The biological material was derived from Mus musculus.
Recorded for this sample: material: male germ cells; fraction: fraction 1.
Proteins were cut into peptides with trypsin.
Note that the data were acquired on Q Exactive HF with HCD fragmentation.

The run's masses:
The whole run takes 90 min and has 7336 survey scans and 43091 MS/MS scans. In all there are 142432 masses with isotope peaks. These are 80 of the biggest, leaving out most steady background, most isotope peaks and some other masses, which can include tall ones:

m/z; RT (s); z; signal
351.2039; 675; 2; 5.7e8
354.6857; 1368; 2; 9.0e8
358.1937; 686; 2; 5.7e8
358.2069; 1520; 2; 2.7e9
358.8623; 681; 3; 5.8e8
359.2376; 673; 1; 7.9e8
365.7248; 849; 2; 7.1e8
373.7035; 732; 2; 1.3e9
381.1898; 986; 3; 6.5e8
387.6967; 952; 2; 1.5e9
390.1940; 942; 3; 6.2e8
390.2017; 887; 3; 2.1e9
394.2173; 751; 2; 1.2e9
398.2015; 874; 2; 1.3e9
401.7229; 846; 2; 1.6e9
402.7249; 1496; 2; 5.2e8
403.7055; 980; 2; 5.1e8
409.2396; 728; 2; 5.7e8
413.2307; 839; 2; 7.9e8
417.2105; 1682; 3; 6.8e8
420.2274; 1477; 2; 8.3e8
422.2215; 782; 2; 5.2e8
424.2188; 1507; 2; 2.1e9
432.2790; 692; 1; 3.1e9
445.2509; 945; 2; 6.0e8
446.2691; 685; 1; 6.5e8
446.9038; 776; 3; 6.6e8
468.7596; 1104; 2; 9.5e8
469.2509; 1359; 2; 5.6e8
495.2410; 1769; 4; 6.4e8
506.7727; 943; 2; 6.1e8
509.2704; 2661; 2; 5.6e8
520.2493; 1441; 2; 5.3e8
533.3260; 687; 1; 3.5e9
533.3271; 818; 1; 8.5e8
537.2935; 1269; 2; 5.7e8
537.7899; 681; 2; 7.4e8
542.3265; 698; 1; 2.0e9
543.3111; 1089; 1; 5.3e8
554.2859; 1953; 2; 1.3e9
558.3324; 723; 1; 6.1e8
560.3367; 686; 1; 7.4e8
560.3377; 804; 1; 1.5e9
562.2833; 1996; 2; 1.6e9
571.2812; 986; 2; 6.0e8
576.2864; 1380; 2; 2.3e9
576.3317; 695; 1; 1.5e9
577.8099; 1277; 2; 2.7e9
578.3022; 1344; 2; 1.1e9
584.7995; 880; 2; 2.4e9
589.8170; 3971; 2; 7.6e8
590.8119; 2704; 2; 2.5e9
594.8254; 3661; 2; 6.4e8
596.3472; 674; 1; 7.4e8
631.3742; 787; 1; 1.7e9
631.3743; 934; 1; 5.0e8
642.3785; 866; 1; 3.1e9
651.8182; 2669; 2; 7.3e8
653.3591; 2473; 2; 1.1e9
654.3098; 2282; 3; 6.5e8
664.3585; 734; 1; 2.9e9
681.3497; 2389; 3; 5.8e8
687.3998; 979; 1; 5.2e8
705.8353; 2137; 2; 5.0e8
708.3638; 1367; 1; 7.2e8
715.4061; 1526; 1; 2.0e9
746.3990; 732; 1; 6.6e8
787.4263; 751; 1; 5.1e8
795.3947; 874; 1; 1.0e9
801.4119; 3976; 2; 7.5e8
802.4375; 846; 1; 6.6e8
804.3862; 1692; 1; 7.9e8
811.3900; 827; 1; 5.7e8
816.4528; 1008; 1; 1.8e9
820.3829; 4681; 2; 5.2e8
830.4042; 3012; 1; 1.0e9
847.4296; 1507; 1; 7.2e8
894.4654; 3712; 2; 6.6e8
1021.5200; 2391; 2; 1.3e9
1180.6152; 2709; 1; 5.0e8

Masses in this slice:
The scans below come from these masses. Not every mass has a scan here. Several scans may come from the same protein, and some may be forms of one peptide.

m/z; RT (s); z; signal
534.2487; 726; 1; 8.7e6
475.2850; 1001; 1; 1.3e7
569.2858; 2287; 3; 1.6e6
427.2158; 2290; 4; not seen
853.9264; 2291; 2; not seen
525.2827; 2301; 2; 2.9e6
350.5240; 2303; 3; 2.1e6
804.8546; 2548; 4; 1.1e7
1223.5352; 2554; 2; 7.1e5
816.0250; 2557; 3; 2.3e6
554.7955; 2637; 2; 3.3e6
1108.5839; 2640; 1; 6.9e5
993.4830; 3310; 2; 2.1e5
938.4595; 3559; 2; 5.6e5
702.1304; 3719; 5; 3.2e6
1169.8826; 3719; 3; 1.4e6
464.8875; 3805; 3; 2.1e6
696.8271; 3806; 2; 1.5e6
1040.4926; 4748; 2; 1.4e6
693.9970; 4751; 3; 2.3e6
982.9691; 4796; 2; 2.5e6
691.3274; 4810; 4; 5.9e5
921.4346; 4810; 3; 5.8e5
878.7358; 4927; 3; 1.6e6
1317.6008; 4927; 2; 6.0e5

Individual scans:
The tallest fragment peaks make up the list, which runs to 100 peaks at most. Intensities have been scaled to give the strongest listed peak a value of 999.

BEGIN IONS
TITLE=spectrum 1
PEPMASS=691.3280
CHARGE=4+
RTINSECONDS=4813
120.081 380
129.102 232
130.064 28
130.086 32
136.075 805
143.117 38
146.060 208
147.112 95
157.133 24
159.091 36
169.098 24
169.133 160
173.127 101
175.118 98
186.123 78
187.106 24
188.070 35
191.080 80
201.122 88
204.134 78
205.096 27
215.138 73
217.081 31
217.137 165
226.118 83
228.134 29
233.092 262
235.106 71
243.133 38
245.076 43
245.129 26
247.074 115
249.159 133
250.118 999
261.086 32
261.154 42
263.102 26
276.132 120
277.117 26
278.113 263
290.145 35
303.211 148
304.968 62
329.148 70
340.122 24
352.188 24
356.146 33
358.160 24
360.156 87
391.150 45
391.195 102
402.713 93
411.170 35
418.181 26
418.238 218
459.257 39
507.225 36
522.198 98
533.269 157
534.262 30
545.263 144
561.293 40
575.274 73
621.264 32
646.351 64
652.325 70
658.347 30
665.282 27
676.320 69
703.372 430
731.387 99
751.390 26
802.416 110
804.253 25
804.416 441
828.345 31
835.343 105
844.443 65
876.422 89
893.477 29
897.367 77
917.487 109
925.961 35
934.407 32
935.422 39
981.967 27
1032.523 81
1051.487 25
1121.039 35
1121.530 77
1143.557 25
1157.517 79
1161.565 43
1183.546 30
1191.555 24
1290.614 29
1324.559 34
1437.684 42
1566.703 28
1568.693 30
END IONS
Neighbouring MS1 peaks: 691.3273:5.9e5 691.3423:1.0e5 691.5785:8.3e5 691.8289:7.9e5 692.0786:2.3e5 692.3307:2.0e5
Peak annotations: 147.11 (y1); 303.21 (y2); 418.24 (y3); 533.27 (y4); 646.35 (y5); 703.37 (y6); 352.19 (y6 2+); 804.42 (y7); 402.71 (y7 2+); 917.49 (y8); 459.26 (y8 2+); 1032.52 (y9); 1161.57 (y10); 1290.61 (y11); 1437.68 (y12); 1566.70 (y13); 876.42 (y15 2+); 925.96 (y16 2+); 1121.04 (y19 2+); 278.11 (b2); 391.20 (b3); 129.10 (y1-H2O); 130.09 (y1-NH3); 1143.56 (y10-H2O); 261.09 (b2-NH3); 250.12 (a2); 186.12 (int(GK)); 215.14 (int(LT)); 217.08 (int(ED-CO)); 217.14 (int(IM-CO)); 228.13 (int(QV)); 235.11 (int(DF-CO)); 245.08 (int(ED)); 245.13 (int(IM)); 247.07 (int(MD)); 263.10 (int(DF)); 276.13 (int(FQ)); 277.12 (int(EF)); 358.16 (int(EDL)); 360.16 (int(IMD)); 507.23 (int(IMDF)); 522.20 (int(MDFQ)); 120.08 (immonium F); 136.08 (immonium Y)
Candidate: NYIMDFQVGKEFEEDLTGIDDRK, very strong
Source protein: Retinol-binding protein 1 (Rbp1, Q00915)
Looks chimeric with: DHSPDLYSLELAGLDELGK (3+), giving 204.13 (y2); 340.12 (b3); 665.28 (b6); 731.39 (y7); 828.35 (b7)

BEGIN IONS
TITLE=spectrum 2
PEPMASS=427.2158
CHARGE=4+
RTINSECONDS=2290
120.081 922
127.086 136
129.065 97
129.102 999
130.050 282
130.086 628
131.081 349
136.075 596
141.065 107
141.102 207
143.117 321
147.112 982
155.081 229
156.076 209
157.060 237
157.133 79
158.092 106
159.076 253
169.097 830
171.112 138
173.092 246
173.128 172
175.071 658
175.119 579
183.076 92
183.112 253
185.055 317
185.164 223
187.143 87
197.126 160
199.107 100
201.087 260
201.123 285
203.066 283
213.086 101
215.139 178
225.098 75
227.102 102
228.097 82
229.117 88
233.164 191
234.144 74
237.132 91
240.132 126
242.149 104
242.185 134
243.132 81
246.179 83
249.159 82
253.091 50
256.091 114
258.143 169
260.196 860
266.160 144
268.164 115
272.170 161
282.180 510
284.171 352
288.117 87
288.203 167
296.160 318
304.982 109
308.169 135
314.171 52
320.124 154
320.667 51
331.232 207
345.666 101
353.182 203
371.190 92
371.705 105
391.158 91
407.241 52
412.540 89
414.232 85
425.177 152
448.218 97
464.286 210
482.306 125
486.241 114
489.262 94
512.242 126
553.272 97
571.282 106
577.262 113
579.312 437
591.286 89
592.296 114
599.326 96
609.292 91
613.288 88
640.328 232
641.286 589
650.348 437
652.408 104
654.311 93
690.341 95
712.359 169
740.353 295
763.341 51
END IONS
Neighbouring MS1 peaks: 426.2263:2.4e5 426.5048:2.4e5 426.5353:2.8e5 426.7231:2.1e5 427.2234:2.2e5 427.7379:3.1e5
Peak annotations: 147.11 (y1); 284.17 (y2); 571.28 (y5); 201.09 (b2); 314.17 (b3); 371.19 (b4); 129.10 (y1-H2O); 130.09 (y1-NH3); 266.16 (y2-H2O); 553.27 (y5-H2O); 345.67 (y6-H2O 2+); 183.08 (b2-H2O); 296.16 (b3-H2O); 353.18 (b4-H2O); 173.09 (a2)
Candidate: EALGLSAELNHTADHK, strong
Source protein: N-alpha-acetyltransferase 16, NatA auxiliary subunit (Naa16, Q9DBB4)

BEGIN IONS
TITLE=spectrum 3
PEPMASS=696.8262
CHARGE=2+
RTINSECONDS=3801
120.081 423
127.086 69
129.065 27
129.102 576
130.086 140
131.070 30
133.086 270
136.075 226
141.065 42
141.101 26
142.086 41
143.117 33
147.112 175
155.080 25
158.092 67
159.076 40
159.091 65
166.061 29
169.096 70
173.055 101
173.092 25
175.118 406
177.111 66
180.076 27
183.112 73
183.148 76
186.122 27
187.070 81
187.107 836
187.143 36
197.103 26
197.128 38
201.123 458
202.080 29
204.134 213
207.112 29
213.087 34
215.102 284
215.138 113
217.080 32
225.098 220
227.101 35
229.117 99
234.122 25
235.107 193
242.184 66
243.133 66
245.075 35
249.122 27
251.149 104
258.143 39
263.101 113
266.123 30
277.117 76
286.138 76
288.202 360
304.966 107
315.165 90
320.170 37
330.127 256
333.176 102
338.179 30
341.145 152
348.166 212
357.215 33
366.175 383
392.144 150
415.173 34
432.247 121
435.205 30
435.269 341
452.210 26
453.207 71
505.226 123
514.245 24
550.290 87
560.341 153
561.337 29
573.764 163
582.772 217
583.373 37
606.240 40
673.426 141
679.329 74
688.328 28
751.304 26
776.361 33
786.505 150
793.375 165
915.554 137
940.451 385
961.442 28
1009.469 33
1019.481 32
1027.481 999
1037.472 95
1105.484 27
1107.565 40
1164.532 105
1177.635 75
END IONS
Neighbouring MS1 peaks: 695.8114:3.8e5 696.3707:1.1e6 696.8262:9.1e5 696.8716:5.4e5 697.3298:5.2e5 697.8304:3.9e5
Peak annotations: 175.12 (y1); 288.20 (y2); 435.27 (y3); 550.29 (y4); 793.38 (y6); 940.45 (y7); 1027.48 (y8); 514.25 (y8 2+); 1164.53 (y9); 582.77 (y9 2+); 229.12 (b2); 366.18 (b3); 453.21 (b4); 158.09 (y1-NH3); 1009.47 (y8-H2O); 573.76 (y9-H2O 2+); 348.17 (b3-H2O); 201.12 (a2); 338.18 (a3); 197.10 (int(HS-CO)); 207.11 (int(SF-CO)); 217.08 (int(ED-CO)); 225.10 (int(HS)); 235.11 (int(SF)); 245.08 (int(ED)); 251.15 (int(LH)); 263.10 (int(DF)); 392.14 (int(EDF)); 505.23 (int(EDFL)); 120.08 (immonium F)
Candidate: DLHSFNEDFLR, very strong
Source protein: N-alpha-acetyltransferase 16, NatA auxiliary subunit (Naa16, Q9DBB4)
Looks chimeric with: DVDFELIKVEGK (2+), giving 147.11 (y1); 204.13 (y2); 215.10 (b2); 330.13 (b3); 333.18 (y3); 560.34 (y5); 606.24 (b5); 673.43 (y6); 786.51 (y7); 1177.64 (y10)

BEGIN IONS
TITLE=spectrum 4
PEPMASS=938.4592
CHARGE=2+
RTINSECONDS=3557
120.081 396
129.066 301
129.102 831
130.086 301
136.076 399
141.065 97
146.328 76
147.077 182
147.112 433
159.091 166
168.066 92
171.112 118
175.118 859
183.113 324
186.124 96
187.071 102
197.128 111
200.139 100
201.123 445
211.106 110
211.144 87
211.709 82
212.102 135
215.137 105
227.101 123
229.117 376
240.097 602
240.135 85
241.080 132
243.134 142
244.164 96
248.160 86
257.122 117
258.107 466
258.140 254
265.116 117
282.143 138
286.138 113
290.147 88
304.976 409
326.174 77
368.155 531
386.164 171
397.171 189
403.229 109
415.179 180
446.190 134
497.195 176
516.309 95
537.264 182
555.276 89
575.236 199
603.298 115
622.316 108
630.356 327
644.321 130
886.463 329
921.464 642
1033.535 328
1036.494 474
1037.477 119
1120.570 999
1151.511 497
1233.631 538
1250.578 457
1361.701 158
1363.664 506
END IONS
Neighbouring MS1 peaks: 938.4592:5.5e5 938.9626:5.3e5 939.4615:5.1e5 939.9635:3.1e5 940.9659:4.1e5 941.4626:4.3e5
Peak annotations: 175.12 (y1); 290.15 (y2); 403.23 (y3); 516.31 (y4); 630.36 (y5); 886.46 (y7); 1033.54 (y8); 1120.57 (y9); 1233.63 (y10); 1361.70 (y11); 258.11 (b2); 386.16 (b3); 240.10 (b2-H2O); 241.08 (b2-NH3); 368.16 (b3-H2O); 497.20 (b4-H2O); 120.08 (immonium F)
Candidate: EQQEQLSFQQNLIDR, very strong
Source protein: TRAF family member-associated NF-kappa-B activator (Tank, P70347)

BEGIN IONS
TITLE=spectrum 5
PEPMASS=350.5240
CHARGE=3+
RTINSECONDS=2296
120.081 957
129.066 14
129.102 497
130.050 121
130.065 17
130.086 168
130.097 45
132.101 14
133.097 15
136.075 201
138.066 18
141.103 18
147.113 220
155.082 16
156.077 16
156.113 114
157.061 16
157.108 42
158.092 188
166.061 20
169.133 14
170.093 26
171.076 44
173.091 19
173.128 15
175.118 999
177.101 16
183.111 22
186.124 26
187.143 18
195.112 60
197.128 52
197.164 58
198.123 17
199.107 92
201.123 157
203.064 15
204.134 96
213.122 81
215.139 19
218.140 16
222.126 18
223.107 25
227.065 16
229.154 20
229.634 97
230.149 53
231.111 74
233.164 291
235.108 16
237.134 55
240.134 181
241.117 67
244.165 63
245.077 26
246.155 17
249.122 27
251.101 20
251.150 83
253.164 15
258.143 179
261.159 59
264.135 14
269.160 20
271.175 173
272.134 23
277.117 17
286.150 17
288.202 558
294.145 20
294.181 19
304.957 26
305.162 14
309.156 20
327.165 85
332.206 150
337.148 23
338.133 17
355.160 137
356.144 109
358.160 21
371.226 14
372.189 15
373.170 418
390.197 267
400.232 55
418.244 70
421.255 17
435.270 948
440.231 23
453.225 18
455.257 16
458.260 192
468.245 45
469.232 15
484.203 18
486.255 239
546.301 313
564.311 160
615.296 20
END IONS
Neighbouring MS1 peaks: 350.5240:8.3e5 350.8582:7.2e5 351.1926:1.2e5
Peak annotations: 175.12 (y1); 288.20 (y2); 435.27 (y3); 218.14 (y3 2+); 564.31 (y4); 258.14 (b2); 373.17 (b3); 486.26 (b4); 615.30 (b5); 157.11 (y1-H2O); 158.09 (y1-NH3); 271.18 (y2-NH3); 418.24 (y3-NH3); 546.30 (y4-H2O); 240.13 (b2-H2O); 241.12 (b2-NH3); 355.16 (b3-H2O); 356.14 (b3-NH3); 468.25 (b4-H2O); 469.23 (b4-NH3); 230.15 (a2); 458.26 (a4); 227.07 (int(ED-H2O)); 233.16 (int(FI-CO)); 245.08 (int(ED)); 249.12 (int(EF-CO)); 261.16 (int(FI)); 277.12 (int(EF)); 358.16 (int(EDI)); 120.08 (immonium F)
Candidate: KEDIEFIR, very strong
Source protein: Aspartate--tRNA ligase, mitochondrial (Dars2, Q8BIP0)

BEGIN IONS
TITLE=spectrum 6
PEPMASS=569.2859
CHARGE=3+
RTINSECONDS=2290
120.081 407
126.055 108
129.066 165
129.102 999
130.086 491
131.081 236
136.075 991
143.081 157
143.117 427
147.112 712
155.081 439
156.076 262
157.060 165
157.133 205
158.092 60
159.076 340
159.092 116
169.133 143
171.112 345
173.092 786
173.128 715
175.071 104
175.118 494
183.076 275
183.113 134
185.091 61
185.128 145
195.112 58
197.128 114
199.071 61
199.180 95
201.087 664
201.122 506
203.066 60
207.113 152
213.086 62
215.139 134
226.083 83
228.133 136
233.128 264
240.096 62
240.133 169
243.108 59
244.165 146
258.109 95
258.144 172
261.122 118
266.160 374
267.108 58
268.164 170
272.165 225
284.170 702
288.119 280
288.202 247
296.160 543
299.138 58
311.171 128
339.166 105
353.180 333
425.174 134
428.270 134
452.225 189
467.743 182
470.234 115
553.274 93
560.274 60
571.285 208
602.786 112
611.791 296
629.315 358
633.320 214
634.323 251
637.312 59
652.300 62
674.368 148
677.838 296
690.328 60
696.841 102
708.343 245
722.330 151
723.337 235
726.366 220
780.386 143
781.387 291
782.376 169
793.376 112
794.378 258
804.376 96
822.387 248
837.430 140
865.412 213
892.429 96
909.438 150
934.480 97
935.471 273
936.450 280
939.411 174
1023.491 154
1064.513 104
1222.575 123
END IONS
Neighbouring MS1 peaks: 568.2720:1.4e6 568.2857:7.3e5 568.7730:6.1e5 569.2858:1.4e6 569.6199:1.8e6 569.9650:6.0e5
The same neutral mass as scan 2, in a different charge state and at about the same time. The peaks in common include scan 2's b2, y1, y2 and y5.
Peak annotations: 147.11 (y1); 284.17 (y2); 470.23 (y4); 571.29 (y5); 708.34 (y6); 822.39 (y7); 935.47 (y8); 1064.51 (y9); 1222.58 (y11); 611.79 (y11 2+); 696.84 (y13 2+); 201.09 (b2); 780.39 (b15 2+); 129.10 (y1-H2O); 130.09 (y1-NH3); 266.16 (y2-H2O); 452.23 (y4-H2O); 553.27 (y5-H2O); 690.33 (y6-H2O); 804.38 (y7-H2O); 602.79 (y11-H2O 2+); 183.08 (b2-H2O); 296.16 (b3-H2O); 353.18 (b4-H2O); 173.09 (a2); 240.13 (int(GLS-H2O)); 258.14 (int(GLS)); 288.12 (int(SAE))
Candidate: EALGLSAELNHTADHK, very strong
Source protein: N-alpha-acetyltransferase 16, NatA auxiliary subunit (Naa16, Q9DBB4)

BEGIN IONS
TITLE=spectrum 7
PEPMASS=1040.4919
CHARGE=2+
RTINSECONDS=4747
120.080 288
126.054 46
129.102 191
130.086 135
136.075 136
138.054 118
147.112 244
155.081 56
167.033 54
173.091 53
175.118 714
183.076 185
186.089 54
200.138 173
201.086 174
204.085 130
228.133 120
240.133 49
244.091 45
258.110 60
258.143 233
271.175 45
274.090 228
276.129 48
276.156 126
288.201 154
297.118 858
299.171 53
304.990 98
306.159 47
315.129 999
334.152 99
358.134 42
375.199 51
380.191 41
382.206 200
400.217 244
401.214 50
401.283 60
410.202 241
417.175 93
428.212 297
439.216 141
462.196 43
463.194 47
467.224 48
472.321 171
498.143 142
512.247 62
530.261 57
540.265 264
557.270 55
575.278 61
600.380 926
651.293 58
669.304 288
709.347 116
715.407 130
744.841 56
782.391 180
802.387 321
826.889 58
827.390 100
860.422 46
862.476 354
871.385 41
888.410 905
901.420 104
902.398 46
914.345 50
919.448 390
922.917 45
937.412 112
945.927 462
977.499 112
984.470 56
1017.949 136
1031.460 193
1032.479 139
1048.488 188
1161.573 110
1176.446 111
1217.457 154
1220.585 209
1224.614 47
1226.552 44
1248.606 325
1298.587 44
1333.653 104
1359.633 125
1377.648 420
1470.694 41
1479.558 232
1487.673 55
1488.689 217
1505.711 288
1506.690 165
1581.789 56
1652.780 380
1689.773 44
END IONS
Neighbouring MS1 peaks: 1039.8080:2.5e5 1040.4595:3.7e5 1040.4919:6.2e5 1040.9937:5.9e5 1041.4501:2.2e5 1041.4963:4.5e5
Peak annotations: 147.11 (y1); 276.16 (y2); 439.22 (y3); 540.27 (y4); 669.30 (y5); 782.39 (y6); 919.45 (y7); 1048.49 (y8); 1161.57 (y9); 1248.61 (y10); 1377.65 (y11); 1505.71 (y12); 1652.78 (y13); 826.89 (y13 2+); 201.09 (b2); 315.13 (b3); 428.21 (b4); 575.28 (b5); 1298.59 (b11); 129.10 (y1-H2O); 130.09 (y1-NH3); 258.14 (y2-H2O); 651.29 (y5-H2O); 1031.46 (y8-NH3); 1359.63 (y11-H2O); 1488.69 (y12-NH3); 744.84 (y12-NH3 2+); 183.08 (b2-H2O); 297.12 (b3-H2O); 410.20 (b4-H2O); 557.27 (b5-H2O); 173.09 (a2); 400.22 (a4); 186.09 (int(AN)); 200.14 (int(NL-CO)); 228.13 (int(NL)); 299.17 (int(ANL)); 375.20 (int(NLF)); 380.19 (int(LEH)); 467.22 (int(SLEH)); 120.08 (immonium F); 136.08 (immonium Y); 827.39 (y13 2+ 13C)
Candidate: EANLFQESLEHIETYEK, very strong
Source protein: N-alpha-acetyltransferase 16, NatA auxiliary subunit (Naa16, Q9DBB4)

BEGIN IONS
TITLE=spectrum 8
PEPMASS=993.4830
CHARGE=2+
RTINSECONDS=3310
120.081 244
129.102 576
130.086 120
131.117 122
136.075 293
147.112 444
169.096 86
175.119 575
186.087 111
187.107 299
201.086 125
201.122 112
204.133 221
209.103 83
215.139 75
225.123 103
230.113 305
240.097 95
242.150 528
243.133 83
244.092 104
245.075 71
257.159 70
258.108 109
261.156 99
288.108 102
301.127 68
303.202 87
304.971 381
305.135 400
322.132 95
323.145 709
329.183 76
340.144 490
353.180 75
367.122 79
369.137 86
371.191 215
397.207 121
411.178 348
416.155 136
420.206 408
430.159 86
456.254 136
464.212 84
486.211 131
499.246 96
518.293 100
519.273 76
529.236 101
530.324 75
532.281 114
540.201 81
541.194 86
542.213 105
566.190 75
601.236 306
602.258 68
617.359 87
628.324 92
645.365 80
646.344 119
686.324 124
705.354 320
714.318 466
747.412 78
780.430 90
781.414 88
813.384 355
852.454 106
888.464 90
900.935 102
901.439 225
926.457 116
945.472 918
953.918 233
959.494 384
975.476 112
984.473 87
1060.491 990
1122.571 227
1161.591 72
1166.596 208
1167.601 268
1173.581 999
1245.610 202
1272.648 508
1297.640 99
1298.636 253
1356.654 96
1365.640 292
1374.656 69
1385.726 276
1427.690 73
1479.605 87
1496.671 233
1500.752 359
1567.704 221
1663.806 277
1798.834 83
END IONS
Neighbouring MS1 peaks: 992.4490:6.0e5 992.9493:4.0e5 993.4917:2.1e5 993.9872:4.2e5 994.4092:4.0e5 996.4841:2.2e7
Peak annotations: 175.12 (y1); 532.28 (y6); 645.37 (y7); 888.46 (y9); 945.47 (y10); 1060.49 (y11); 1173.58 (y12); 1272.65 (y13); 1385.73 (y14); 1500.75 (y15); 1663.81 (y16); 900.94 (y17 2+); 186.09 (b2); 323.15 (b3); 486.21 (b4); 601.24 (b5); 714.32 (b6); 813.38 (b7); 926.46 (b8); 257.16 (y2-NH3); 628.32 (y13-NH3 2+); 305.14 (b3-H2O); 686.32 (a6); 984.47 (prec-H2O 2+); 169.10 (int(SV-H2O)); 187.11 (int(SV)); 215.14 (int(EI-CO)); 225.12 (int(EI-H2O)); 243.13 (int(EI)); 244.09 (int(NE)); 301.13 (int(HY)); 416.16 (int(HYD)); 529.24 (int(HYDL)); 136.08 (immonium Y)
Candidate: GQHYDLVLN[Deamidated]GNEIGGGSVR, very strong
Source protein: Aspartate--tRNA ligase, mitochondrial (Dars2, Q8BIP0)

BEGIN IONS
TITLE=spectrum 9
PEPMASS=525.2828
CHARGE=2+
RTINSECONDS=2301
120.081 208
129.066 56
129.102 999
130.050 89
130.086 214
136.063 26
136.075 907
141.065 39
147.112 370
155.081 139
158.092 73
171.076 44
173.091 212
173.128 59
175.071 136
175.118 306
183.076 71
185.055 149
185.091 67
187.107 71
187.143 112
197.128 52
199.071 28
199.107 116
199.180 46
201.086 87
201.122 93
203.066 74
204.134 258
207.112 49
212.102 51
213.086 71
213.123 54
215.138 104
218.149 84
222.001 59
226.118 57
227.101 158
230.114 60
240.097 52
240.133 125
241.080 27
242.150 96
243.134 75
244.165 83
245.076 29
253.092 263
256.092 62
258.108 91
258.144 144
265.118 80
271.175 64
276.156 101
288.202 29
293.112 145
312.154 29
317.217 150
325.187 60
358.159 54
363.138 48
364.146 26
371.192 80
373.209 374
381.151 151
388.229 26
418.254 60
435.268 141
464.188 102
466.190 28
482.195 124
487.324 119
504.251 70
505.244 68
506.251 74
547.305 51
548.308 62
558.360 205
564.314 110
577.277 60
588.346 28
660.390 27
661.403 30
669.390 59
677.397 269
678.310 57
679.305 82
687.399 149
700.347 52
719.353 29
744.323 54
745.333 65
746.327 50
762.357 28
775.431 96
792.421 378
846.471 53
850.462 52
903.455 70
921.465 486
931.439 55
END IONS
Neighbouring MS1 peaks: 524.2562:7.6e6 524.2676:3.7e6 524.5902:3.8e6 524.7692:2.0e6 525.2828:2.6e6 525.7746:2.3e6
The same neutral mass as scan 5, at another charge and at about the same time. The peaks in common include scan 5's b2, y1, y2, y3 and y4.
Peak annotations: 175.12 (y1); 288.20 (y2); 435.27 (y3); 564.31 (y4); 677.40 (y5); 792.42 (y6); 921.47 (y7); 258.14 (b2); 158.09 (y1-NH3); 271.18 (y2-NH3); 903.46 (y7-H2O); 240.13 (b2-H2O); 745.33 (b6-NH3); 358.16 (int(EDI)); 120.08 (immonium F)
Candidate: KEDIEFIR, very strong
Source protein: Aspartate--tRNA ligase, mitochondrial (Dars2, Q8BIP0)
Looks chimeric with: EAYEAGLIGK (2+), giving 147.11 (y1); 201.09 (b2); 204.13 (y2); 317.22 (y3); 364.15 (b3); 487.32 (y5); 558.36 (y6); 687.40 (y7); 850.46 (y8)

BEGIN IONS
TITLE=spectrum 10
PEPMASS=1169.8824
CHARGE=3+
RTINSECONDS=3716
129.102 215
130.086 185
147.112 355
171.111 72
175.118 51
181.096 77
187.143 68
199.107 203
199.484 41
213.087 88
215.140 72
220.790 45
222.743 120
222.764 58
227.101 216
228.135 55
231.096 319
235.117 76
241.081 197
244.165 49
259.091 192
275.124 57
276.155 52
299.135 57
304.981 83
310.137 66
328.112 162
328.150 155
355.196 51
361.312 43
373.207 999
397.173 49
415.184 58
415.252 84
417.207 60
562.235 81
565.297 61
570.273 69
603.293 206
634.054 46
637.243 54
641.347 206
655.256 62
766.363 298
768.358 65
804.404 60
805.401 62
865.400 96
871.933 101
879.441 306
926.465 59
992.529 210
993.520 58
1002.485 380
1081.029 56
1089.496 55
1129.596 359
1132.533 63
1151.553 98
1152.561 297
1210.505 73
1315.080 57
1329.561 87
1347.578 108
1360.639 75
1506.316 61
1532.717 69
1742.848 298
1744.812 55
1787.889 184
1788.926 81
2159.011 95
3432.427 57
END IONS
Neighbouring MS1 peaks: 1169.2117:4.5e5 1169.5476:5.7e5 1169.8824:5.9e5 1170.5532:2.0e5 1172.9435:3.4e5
Peak annotations: 147.11 (y1); 276.16 (y2); 373.21 (y3); 603.29 (y5); 766.36 (y6); 879.44 (y7); 992.53 (y8); 1129.60 (y9); 565.30 (y9 2+); 1742.85 (y15); 871.93 (y15 2+); 1360.64 (y24 2+); 259.09 (b2); 1210.51 (b11); 1347.58 (b12); 129.10 (y1-H2O); 130.09 (y1-NH3); 355.20 (y3-H2O); 241.08 (b2-H2O); 328.11 (b3-H2O); 655.26 (b6-H2O); 1329.56 (b12-H2O); 231.10 (a2); 171.11 (int(PT-CO)); 181.10 (int(PT-H2O)); 199.11 (int(PT)); 227.10 (int(EP)); 235.12 (int(HP)); 275.12 (int(HH)); 299.14 (int(PNS)); 310.14 (int(PTE-H2O)); 328.15 (int(PTE)); 415.18 (int(ESPT)); 570.27 (int(PTELE))
Candidate: EESPTELESAHHPFTAPNSSDIHLLYTEPEK as its M+2 isotope, strong
Source protein: Aspartate--tRNA ligase, mitochondrial (Dars2, Q8BIP0)

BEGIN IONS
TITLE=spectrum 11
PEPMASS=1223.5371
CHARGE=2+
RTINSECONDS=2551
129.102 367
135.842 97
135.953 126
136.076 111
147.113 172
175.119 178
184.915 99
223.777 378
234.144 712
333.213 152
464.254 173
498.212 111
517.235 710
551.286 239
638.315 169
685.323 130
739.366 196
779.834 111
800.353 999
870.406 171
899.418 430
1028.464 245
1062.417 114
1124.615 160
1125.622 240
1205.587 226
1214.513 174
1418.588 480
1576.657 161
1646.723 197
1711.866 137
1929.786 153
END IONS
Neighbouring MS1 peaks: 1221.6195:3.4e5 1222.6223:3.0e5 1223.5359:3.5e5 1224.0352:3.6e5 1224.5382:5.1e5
Peak annotations: 147.11 (y1); 234.14 (y2); 333.21 (y3); 464.25 (y4); 551.29 (y5); 638.32 (y6); 739.37 (y7); 870.41 (y8); 1028.46 (y10); 1646.72 (y16); 517.24 (b5); 685.32 (b7); 800.35 (b8); 899.42 (b9); 1418.59 (b14); 1576.66 (b16); 129.10 (y1-H2O); 779.83 (b16-H2O 2+)
Candidate: TSGRDPADVSSETDSAMTSSMVSK, very strong
Source protein: Beclin 1-associated autophagy-related key regulator (Atg14, Q8CDJ3)

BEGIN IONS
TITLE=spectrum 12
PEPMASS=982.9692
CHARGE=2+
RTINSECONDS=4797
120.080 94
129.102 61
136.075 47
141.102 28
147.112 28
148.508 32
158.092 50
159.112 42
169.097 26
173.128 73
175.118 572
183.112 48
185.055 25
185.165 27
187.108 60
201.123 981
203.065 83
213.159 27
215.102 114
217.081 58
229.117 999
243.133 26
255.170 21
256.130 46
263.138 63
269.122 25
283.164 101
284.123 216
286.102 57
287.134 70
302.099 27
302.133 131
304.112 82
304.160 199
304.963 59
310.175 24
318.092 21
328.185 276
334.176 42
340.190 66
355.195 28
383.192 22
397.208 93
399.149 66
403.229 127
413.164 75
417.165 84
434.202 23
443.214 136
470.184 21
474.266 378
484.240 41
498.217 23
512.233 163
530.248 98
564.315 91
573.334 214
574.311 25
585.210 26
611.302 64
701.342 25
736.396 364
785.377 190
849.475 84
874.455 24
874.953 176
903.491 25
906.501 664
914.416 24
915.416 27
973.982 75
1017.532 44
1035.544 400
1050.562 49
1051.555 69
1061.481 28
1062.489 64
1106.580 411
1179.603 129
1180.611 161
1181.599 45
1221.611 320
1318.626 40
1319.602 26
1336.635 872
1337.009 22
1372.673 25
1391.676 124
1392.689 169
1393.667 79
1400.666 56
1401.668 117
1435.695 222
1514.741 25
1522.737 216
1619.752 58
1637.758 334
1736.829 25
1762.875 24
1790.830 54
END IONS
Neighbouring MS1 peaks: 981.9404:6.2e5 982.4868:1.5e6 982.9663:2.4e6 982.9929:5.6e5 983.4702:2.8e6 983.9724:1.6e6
Peak annotations: 175.12 (y1); 304.16 (y2); 403.23 (y3); 474.27 (y4); 573.33 (y5); 736.40 (y6); 849.48 (y7); 906.50 (y8); 1035.54 (y9); 1106.58 (y10); 1221.61 (y11); 611.30 (y11 2+); 1336.64 (y12); 1435.70 (y13); 1522.74 (y14); 1637.76 (y15); 1736.83 (y16); 229.12 (b2); 328.19 (b3); 443.21 (b4); 530.25 (b5); 1790.83 (b17); 158.09 (y1-NH3); 287.13 (y2-NH3); 1017.53 (y9-H2O); 1318.63 (y12-H2O); 1319.60 (y12-NH3); 1619.75 (y15-H2O); 310.18 (b3-H2O); 512.23 (b5-H2O); 201.12 (a2); 159.11 (int(SV-CO)); 169.10 (int(SV-H2O)); 185.06 (int(DS-H2O)); 185.17 (int(LV-CO)); 187.11 (int(SV)); 203.07 (int(DS)); 213.16 (int(LV)); 215.10 (int(VD)); 263.14 (int(YV)); 284.12 (int(VDS-H2O)); 302.10 (int(DDA)); 302.13 (int(VDS)); 334.18 (int(GLY)); 136.08 (immonium Y)
Candidate: DLVDSVDDAEGLYVAVER, very strong
Source protein: Beclin 1-associated autophagy-related key regulator (Atg14, Q8CDJ3)

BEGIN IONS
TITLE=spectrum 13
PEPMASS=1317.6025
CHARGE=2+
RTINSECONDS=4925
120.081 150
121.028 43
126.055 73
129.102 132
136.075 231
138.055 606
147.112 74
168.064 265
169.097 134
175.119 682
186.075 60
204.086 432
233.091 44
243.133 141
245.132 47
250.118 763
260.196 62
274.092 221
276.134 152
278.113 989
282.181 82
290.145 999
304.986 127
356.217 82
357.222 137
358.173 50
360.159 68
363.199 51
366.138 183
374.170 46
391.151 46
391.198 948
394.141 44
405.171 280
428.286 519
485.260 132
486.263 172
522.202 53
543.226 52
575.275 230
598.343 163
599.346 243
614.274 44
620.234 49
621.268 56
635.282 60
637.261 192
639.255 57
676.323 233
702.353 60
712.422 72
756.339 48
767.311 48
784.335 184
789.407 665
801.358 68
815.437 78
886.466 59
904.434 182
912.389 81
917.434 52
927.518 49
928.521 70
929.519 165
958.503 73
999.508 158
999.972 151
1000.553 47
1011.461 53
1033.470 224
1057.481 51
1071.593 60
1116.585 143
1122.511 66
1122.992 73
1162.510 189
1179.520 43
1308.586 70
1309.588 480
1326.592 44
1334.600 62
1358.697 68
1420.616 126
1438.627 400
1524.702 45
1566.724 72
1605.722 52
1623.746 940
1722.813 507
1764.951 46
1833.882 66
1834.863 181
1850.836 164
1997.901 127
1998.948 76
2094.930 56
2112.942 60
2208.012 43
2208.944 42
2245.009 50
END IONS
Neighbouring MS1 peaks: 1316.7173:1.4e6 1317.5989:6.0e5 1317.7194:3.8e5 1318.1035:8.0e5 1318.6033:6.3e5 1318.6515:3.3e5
Against scan 1, this peptide measures about 128.09 Da lighter. Shared peaks include scan 1's b2 and b3. Shifted by that mass: scan 1's y2 to 175.12 (y1 here), y3 to 290.15 (y2 here), y4 to 405.17 (y3 here), y6 to 575.28 (y5 here), y7 to 676.32 (y6 here).
Peak annotations: 175.12 (y1); 290.15 (y2); 405.17 (y3); 575.28 (y5); 676.32 (y6); 789.41 (y7); 904.43 (y8); 1033.47 (y9); 1162.51 (y10); 1309.59 (y11); 1438.63 (y12); 1566.72 (y13); 1623.75 (y14); 1722.81 (y15); 2112.94 (y18); 1122.51 (y19 2+); 278.11 (b2); 391.20 (b3); 637.26 (b5); 784.34 (b6); 912.39 (b7); 1011.46 (b8); 801.36 (b13 2+); 1420.62 (y12-H2O); 1605.72 (y14-H2O); 917.43 (y16-NH3 2+); 2094.93 (y18-H2O); 374.17 (b3-NH3); 620.23 (b5-NH3); 767.31 (b6-NH3); 250.12 (a2); 363.20 (a3); 756.34 (a6); 1308.59 (prec-H2O 2+); 245.13 (int(IM)); 276.13 (int(FQ)); 360.16 (int(IMD)); 394.14 (int(MDF)); 522.20 (int(MDFQ)); 120.08 (immonium F); 136.08 (immonium Y)
Candidate: NYIMDFQVGKEFEEDLTGIDDR, very strong
Source protein: Retinol-binding protein 1 (Rbp1, Q00915)

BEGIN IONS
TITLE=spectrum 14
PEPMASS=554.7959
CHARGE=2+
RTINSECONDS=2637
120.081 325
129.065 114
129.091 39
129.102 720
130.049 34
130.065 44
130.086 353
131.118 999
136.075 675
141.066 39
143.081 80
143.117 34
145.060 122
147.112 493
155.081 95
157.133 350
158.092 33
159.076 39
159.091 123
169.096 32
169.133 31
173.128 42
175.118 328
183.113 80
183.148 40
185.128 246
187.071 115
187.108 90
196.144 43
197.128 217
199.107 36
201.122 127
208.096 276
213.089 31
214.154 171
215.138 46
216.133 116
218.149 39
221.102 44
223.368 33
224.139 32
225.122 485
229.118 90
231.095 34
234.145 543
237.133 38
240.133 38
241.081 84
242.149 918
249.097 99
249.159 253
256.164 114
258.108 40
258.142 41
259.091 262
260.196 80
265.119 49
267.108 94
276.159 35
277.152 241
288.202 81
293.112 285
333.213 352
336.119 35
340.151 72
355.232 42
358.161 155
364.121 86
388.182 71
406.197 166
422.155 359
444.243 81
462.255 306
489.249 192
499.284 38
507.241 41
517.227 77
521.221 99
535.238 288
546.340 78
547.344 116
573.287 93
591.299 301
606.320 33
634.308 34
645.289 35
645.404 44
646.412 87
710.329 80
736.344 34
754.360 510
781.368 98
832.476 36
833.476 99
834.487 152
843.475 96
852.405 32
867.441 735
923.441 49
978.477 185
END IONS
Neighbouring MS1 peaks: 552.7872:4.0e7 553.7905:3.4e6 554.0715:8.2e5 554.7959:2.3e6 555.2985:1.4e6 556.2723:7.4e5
Peak annotations: 147.11 (y1); 234.15 (y2); 333.21 (y3); 462.26 (y4); 591.30 (y5); 754.36 (y6); 867.44 (y7); 242.15 (b2); 355.23 (b3); 129.10 (y1-H2O); 130.09 (y1-NH3); 216.13 (y2-H2O); 444.24 (y4-H2O); 573.29 (y5-H2O); 736.34 (y6-H2O); 978.48 (y8-NH3); 489.25 (y8-H2O 2+); 224.14 (b2-H2O); 225.12 (b2-NH3); 214.15 (a2); 169.10 (int(VS-H2O)); 187.11 (int(VS)); 201.12 (int(EV-CO)); 229.12 (int(EV)); 231.10 (int(EE-CO)); 241.08 (int(EE-H2O)); 249.16 (int(LY-CO)); 259.09 (int(EE)); 265.12 (int(YE-CO)); 277.15 (int(LY)); 293.11 (int(YE)); 340.15 (int(EEV-H2O)); 358.16 (int(EEV)); 388.18 (int(LYE-H2O)); 406.20 (int(LYE)); 422.16 (int(YEE)); 521.22 (int(YEEV)); 535.24 (int(LYEE)); 136.08 (immonium Y)
Candidate: LQLYEEVSK, very strong
Source protein: N-alpha-acetyltransferase 16, NatA auxiliary subunit (Naa16, Q9DBB4)

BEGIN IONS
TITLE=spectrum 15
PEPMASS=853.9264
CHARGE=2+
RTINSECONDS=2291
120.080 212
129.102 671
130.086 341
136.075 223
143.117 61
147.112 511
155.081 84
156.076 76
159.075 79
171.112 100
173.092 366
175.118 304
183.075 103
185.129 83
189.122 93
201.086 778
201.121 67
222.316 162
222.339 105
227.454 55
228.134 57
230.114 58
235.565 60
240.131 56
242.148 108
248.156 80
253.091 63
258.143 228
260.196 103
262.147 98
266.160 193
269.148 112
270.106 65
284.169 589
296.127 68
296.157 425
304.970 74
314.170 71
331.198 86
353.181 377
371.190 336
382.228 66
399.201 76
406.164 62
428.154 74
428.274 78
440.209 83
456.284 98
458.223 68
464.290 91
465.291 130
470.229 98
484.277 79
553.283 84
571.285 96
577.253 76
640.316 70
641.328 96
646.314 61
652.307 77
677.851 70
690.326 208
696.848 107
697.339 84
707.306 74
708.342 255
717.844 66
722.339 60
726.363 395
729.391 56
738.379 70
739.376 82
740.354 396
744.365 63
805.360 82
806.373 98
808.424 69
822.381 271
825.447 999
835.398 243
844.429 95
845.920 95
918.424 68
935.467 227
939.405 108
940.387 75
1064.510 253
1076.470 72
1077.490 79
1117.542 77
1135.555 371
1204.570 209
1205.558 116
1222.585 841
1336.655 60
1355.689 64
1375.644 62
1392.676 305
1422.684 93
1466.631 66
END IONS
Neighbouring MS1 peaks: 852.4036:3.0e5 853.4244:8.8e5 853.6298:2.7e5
Peak annotations: 147.11 (y1); 284.17 (y2); 399.20 (y3); 470.23 (y4); 571.29 (y5); 708.34 (y6); 822.38 (y7); 935.47 (y8); 1064.51 (y9); 1222.59 (y11); 1392.68 (y13); 696.85 (y13 2+); 201.09 (b2); 314.17 (b3); 371.19 (b4); 484.28 (b5); 1135.56 (b11); 1422.68 (b14); 129.10 (y1-H2O); 130.09 (y1-NH3); 266.16 (y2-H2O); 553.28 (y5-H2O); 690.33 (y6-H2O); 805.36 (y7-NH3); 1204.57 (y11-H2O); 1205.56 (y11-NH3); 1375.64 (y13-NH3); 183.08 (b2-H2O); 296.16 (b3-H2O); 353.18 (b4-H2O); 1117.54 (b11-H2O); 173.09 (a2); 456.28 (a5); 844.43 (prec-H2O 2+); 143.12 (int(LG-CO)); 159.08 (int(SA)); 171.11 (int(LG)); 185.13 (int(AL)); 201.12 (int(LS)); 228.13 (int(LN)); 242.15 (int(ALG)); 253.09 (int(DH)); 258.14 (int(GLS))
Candidate: EALGLSAELNHTADHK as its M+1 isotope, very strong
Source protein: N-alpha-acetyltransferase 16, NatA auxiliary subunit (Naa16, Q9DBB4)

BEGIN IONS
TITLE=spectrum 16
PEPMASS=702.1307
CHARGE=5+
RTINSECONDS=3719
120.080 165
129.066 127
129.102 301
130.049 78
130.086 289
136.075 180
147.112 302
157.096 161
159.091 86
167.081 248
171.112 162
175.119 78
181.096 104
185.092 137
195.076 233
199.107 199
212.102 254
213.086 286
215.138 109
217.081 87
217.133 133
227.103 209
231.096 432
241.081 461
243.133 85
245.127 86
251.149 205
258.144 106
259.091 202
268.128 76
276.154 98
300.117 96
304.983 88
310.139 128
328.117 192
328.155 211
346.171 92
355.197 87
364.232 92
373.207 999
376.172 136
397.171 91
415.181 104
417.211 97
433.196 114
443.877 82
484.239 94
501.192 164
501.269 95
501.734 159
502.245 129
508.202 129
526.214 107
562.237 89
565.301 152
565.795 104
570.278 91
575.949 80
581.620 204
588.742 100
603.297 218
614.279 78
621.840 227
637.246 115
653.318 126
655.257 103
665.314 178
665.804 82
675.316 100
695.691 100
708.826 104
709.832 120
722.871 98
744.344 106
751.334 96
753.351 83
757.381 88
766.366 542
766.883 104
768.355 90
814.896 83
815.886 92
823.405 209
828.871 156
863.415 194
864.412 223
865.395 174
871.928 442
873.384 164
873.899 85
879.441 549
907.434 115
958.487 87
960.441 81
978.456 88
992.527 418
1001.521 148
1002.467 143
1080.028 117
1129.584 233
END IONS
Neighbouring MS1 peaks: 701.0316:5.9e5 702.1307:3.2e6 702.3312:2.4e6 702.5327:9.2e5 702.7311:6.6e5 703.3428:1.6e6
Peak annotations: 147.11 (y1); 276.15 (y2); 373.21 (y3); 502.25 (y4); 603.30 (y5); 766.37 (y6); 879.44 (y7); 992.53 (y8); 1129.58 (y9); 565.30 (y9 2+); 621.84 (y10 2+); 722.87 (y12 2+); 823.41 (y14 2+); 871.93 (y15 2+); 581.62 (y15 3+); 907.43 (y16 2+); 1080.03 (y19 2+); 864.41 (y23 3+); 259.09 (b2); 129.10 (y1-H2O); 130.09 (y1-NH3); 258.14 (y2-H2O); 355.20 (y3-H2O); 484.24 (y4-H2O); 757.38 (y13-H2O 2+); 814.90 (y14-NH3 2+); 863.42 (y15-NH3 2+); 241.08 (b2-H2O); 328.12 (b3-H2O); 526.21 (b5-H2O); 655.26 (b6-H2O); 873.38 (b16-H2O 2+); 231.10 (a2); 157.10 (int(SP-CO)); 167.08 (int(SP-H2O)); 171.11 (int(PT-CO)); 181.10 (int(PT-H2O)); 185.09 (int(SP)); 199.11 (int(PT)); 212.10 (int(PN)); 215.14 (int(EL-CO)); 217.08 (int(ES)); 217.13 (int(PF-CO)); 227.10 (int(EP)); 243.13 (int(EL)); 245.13 (int(PF)); 251.15 (int(IH)); 364.23 (int(IHL)); 415.18 (int(ESPT)); 417.21 (int(PFTA)); 501.19 (int(PNSSD)); 570.28 (int(PTELE)); 614.28 (int(PNSSDI)); 120.08 (immonium F); 136.08 (immonium Y)
Candidate: EESPTELESAHHPFTAPNSSDIHLLYTEPEK as its M+1 isotope, very strong
Source protein: Aspartate--tRNA ligase, mitochondrial (Dars2, Q8BIP0)

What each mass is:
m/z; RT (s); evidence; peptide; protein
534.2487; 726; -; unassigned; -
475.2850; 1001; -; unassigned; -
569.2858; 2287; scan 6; EALGLSAELNHTADHK; Naa16
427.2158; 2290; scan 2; EALGLSAELNHTADHK; Naa16
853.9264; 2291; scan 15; EALGLSAELNHTADHK as its M+1 isotope; Naa16
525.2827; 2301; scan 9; KEDIEFIR; Dars2
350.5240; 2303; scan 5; KEDIEFIR; Dars2
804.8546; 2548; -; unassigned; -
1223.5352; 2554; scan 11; TSGRDPADVSSETDSAMTSSMVSK; Atg14
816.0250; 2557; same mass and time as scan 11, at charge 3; TSGRDPADVSSETDSAMTSSMVSK; Atg14
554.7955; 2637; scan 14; LQLYEEVSK; Naa16
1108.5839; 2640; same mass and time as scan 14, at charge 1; LQLYEEVSK; Naa16
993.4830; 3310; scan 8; GQHYDLVLN[Deamidated]GNEIGGGSVR; Dars2
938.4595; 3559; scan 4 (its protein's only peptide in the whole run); EQQEQLSFQQNLIDR; Tank (rests on one peptide)
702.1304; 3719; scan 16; EESPTELESAHHPFTAPNSSDIHLLYTEPEK as its M+1 isotope; Dars2
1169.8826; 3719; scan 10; EESPTELESAHHPFTAPNSSDIHLLYTEPEK as its M+2 isotope; Dars2
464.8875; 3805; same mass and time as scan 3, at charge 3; DLHSFNEDFLR; Naa16
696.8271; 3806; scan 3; DLHSFNEDFLR; Naa16
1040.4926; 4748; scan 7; EANLFQESLEHIETYEK; Naa16
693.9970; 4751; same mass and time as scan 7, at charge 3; EANLFQESLEHIETYEK; Naa16
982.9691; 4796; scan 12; DLVDSVDDAEGLYVAVER; Atg14
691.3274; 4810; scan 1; NYIMDFQVGKEFEEDLTGIDDRK; Rbp1
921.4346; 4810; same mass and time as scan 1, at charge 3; NYIMDFQVGKEFEEDLTGIDDRK; Rbp1
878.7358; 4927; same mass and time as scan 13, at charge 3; NYIMDFQVGKEFEEDLTGIDDR; Rbp1
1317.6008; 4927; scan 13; NYIMDFQVGKEFEEDLTGIDDR; Rbp1

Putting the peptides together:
- Scans 1 and 13: 2 peptides of Retinol-binding protein 1 (Rbp1, Q00915). These scans cover residues 60-82 of its 135 residues.
- Scans 2, 3, 6, 7, 14 and 15: 4 peptides of N-alpha-acetyltransferase 16, NatA auxiliary subunit (Naa16, Q9DBB4). These scans cover residues 202-218, 277-285, 745-755 and 843-858 of its 864 residues.
- Scans 5, 8, 9, 10 and 16: 3 peptides of Aspartate--tRNA ligase, mitochondrial (Dars2, Q8BIP0). These scans cover residues 380-387, 490-520 and 523-541 of its 653 residues.
- Scans 11 and 12: 2 peptides of Beclin 1-associated autophagy-related key regulator (Atg14, Q8CDJ3). These scans cover residues 25-42 and 213-236 of its 492 residues.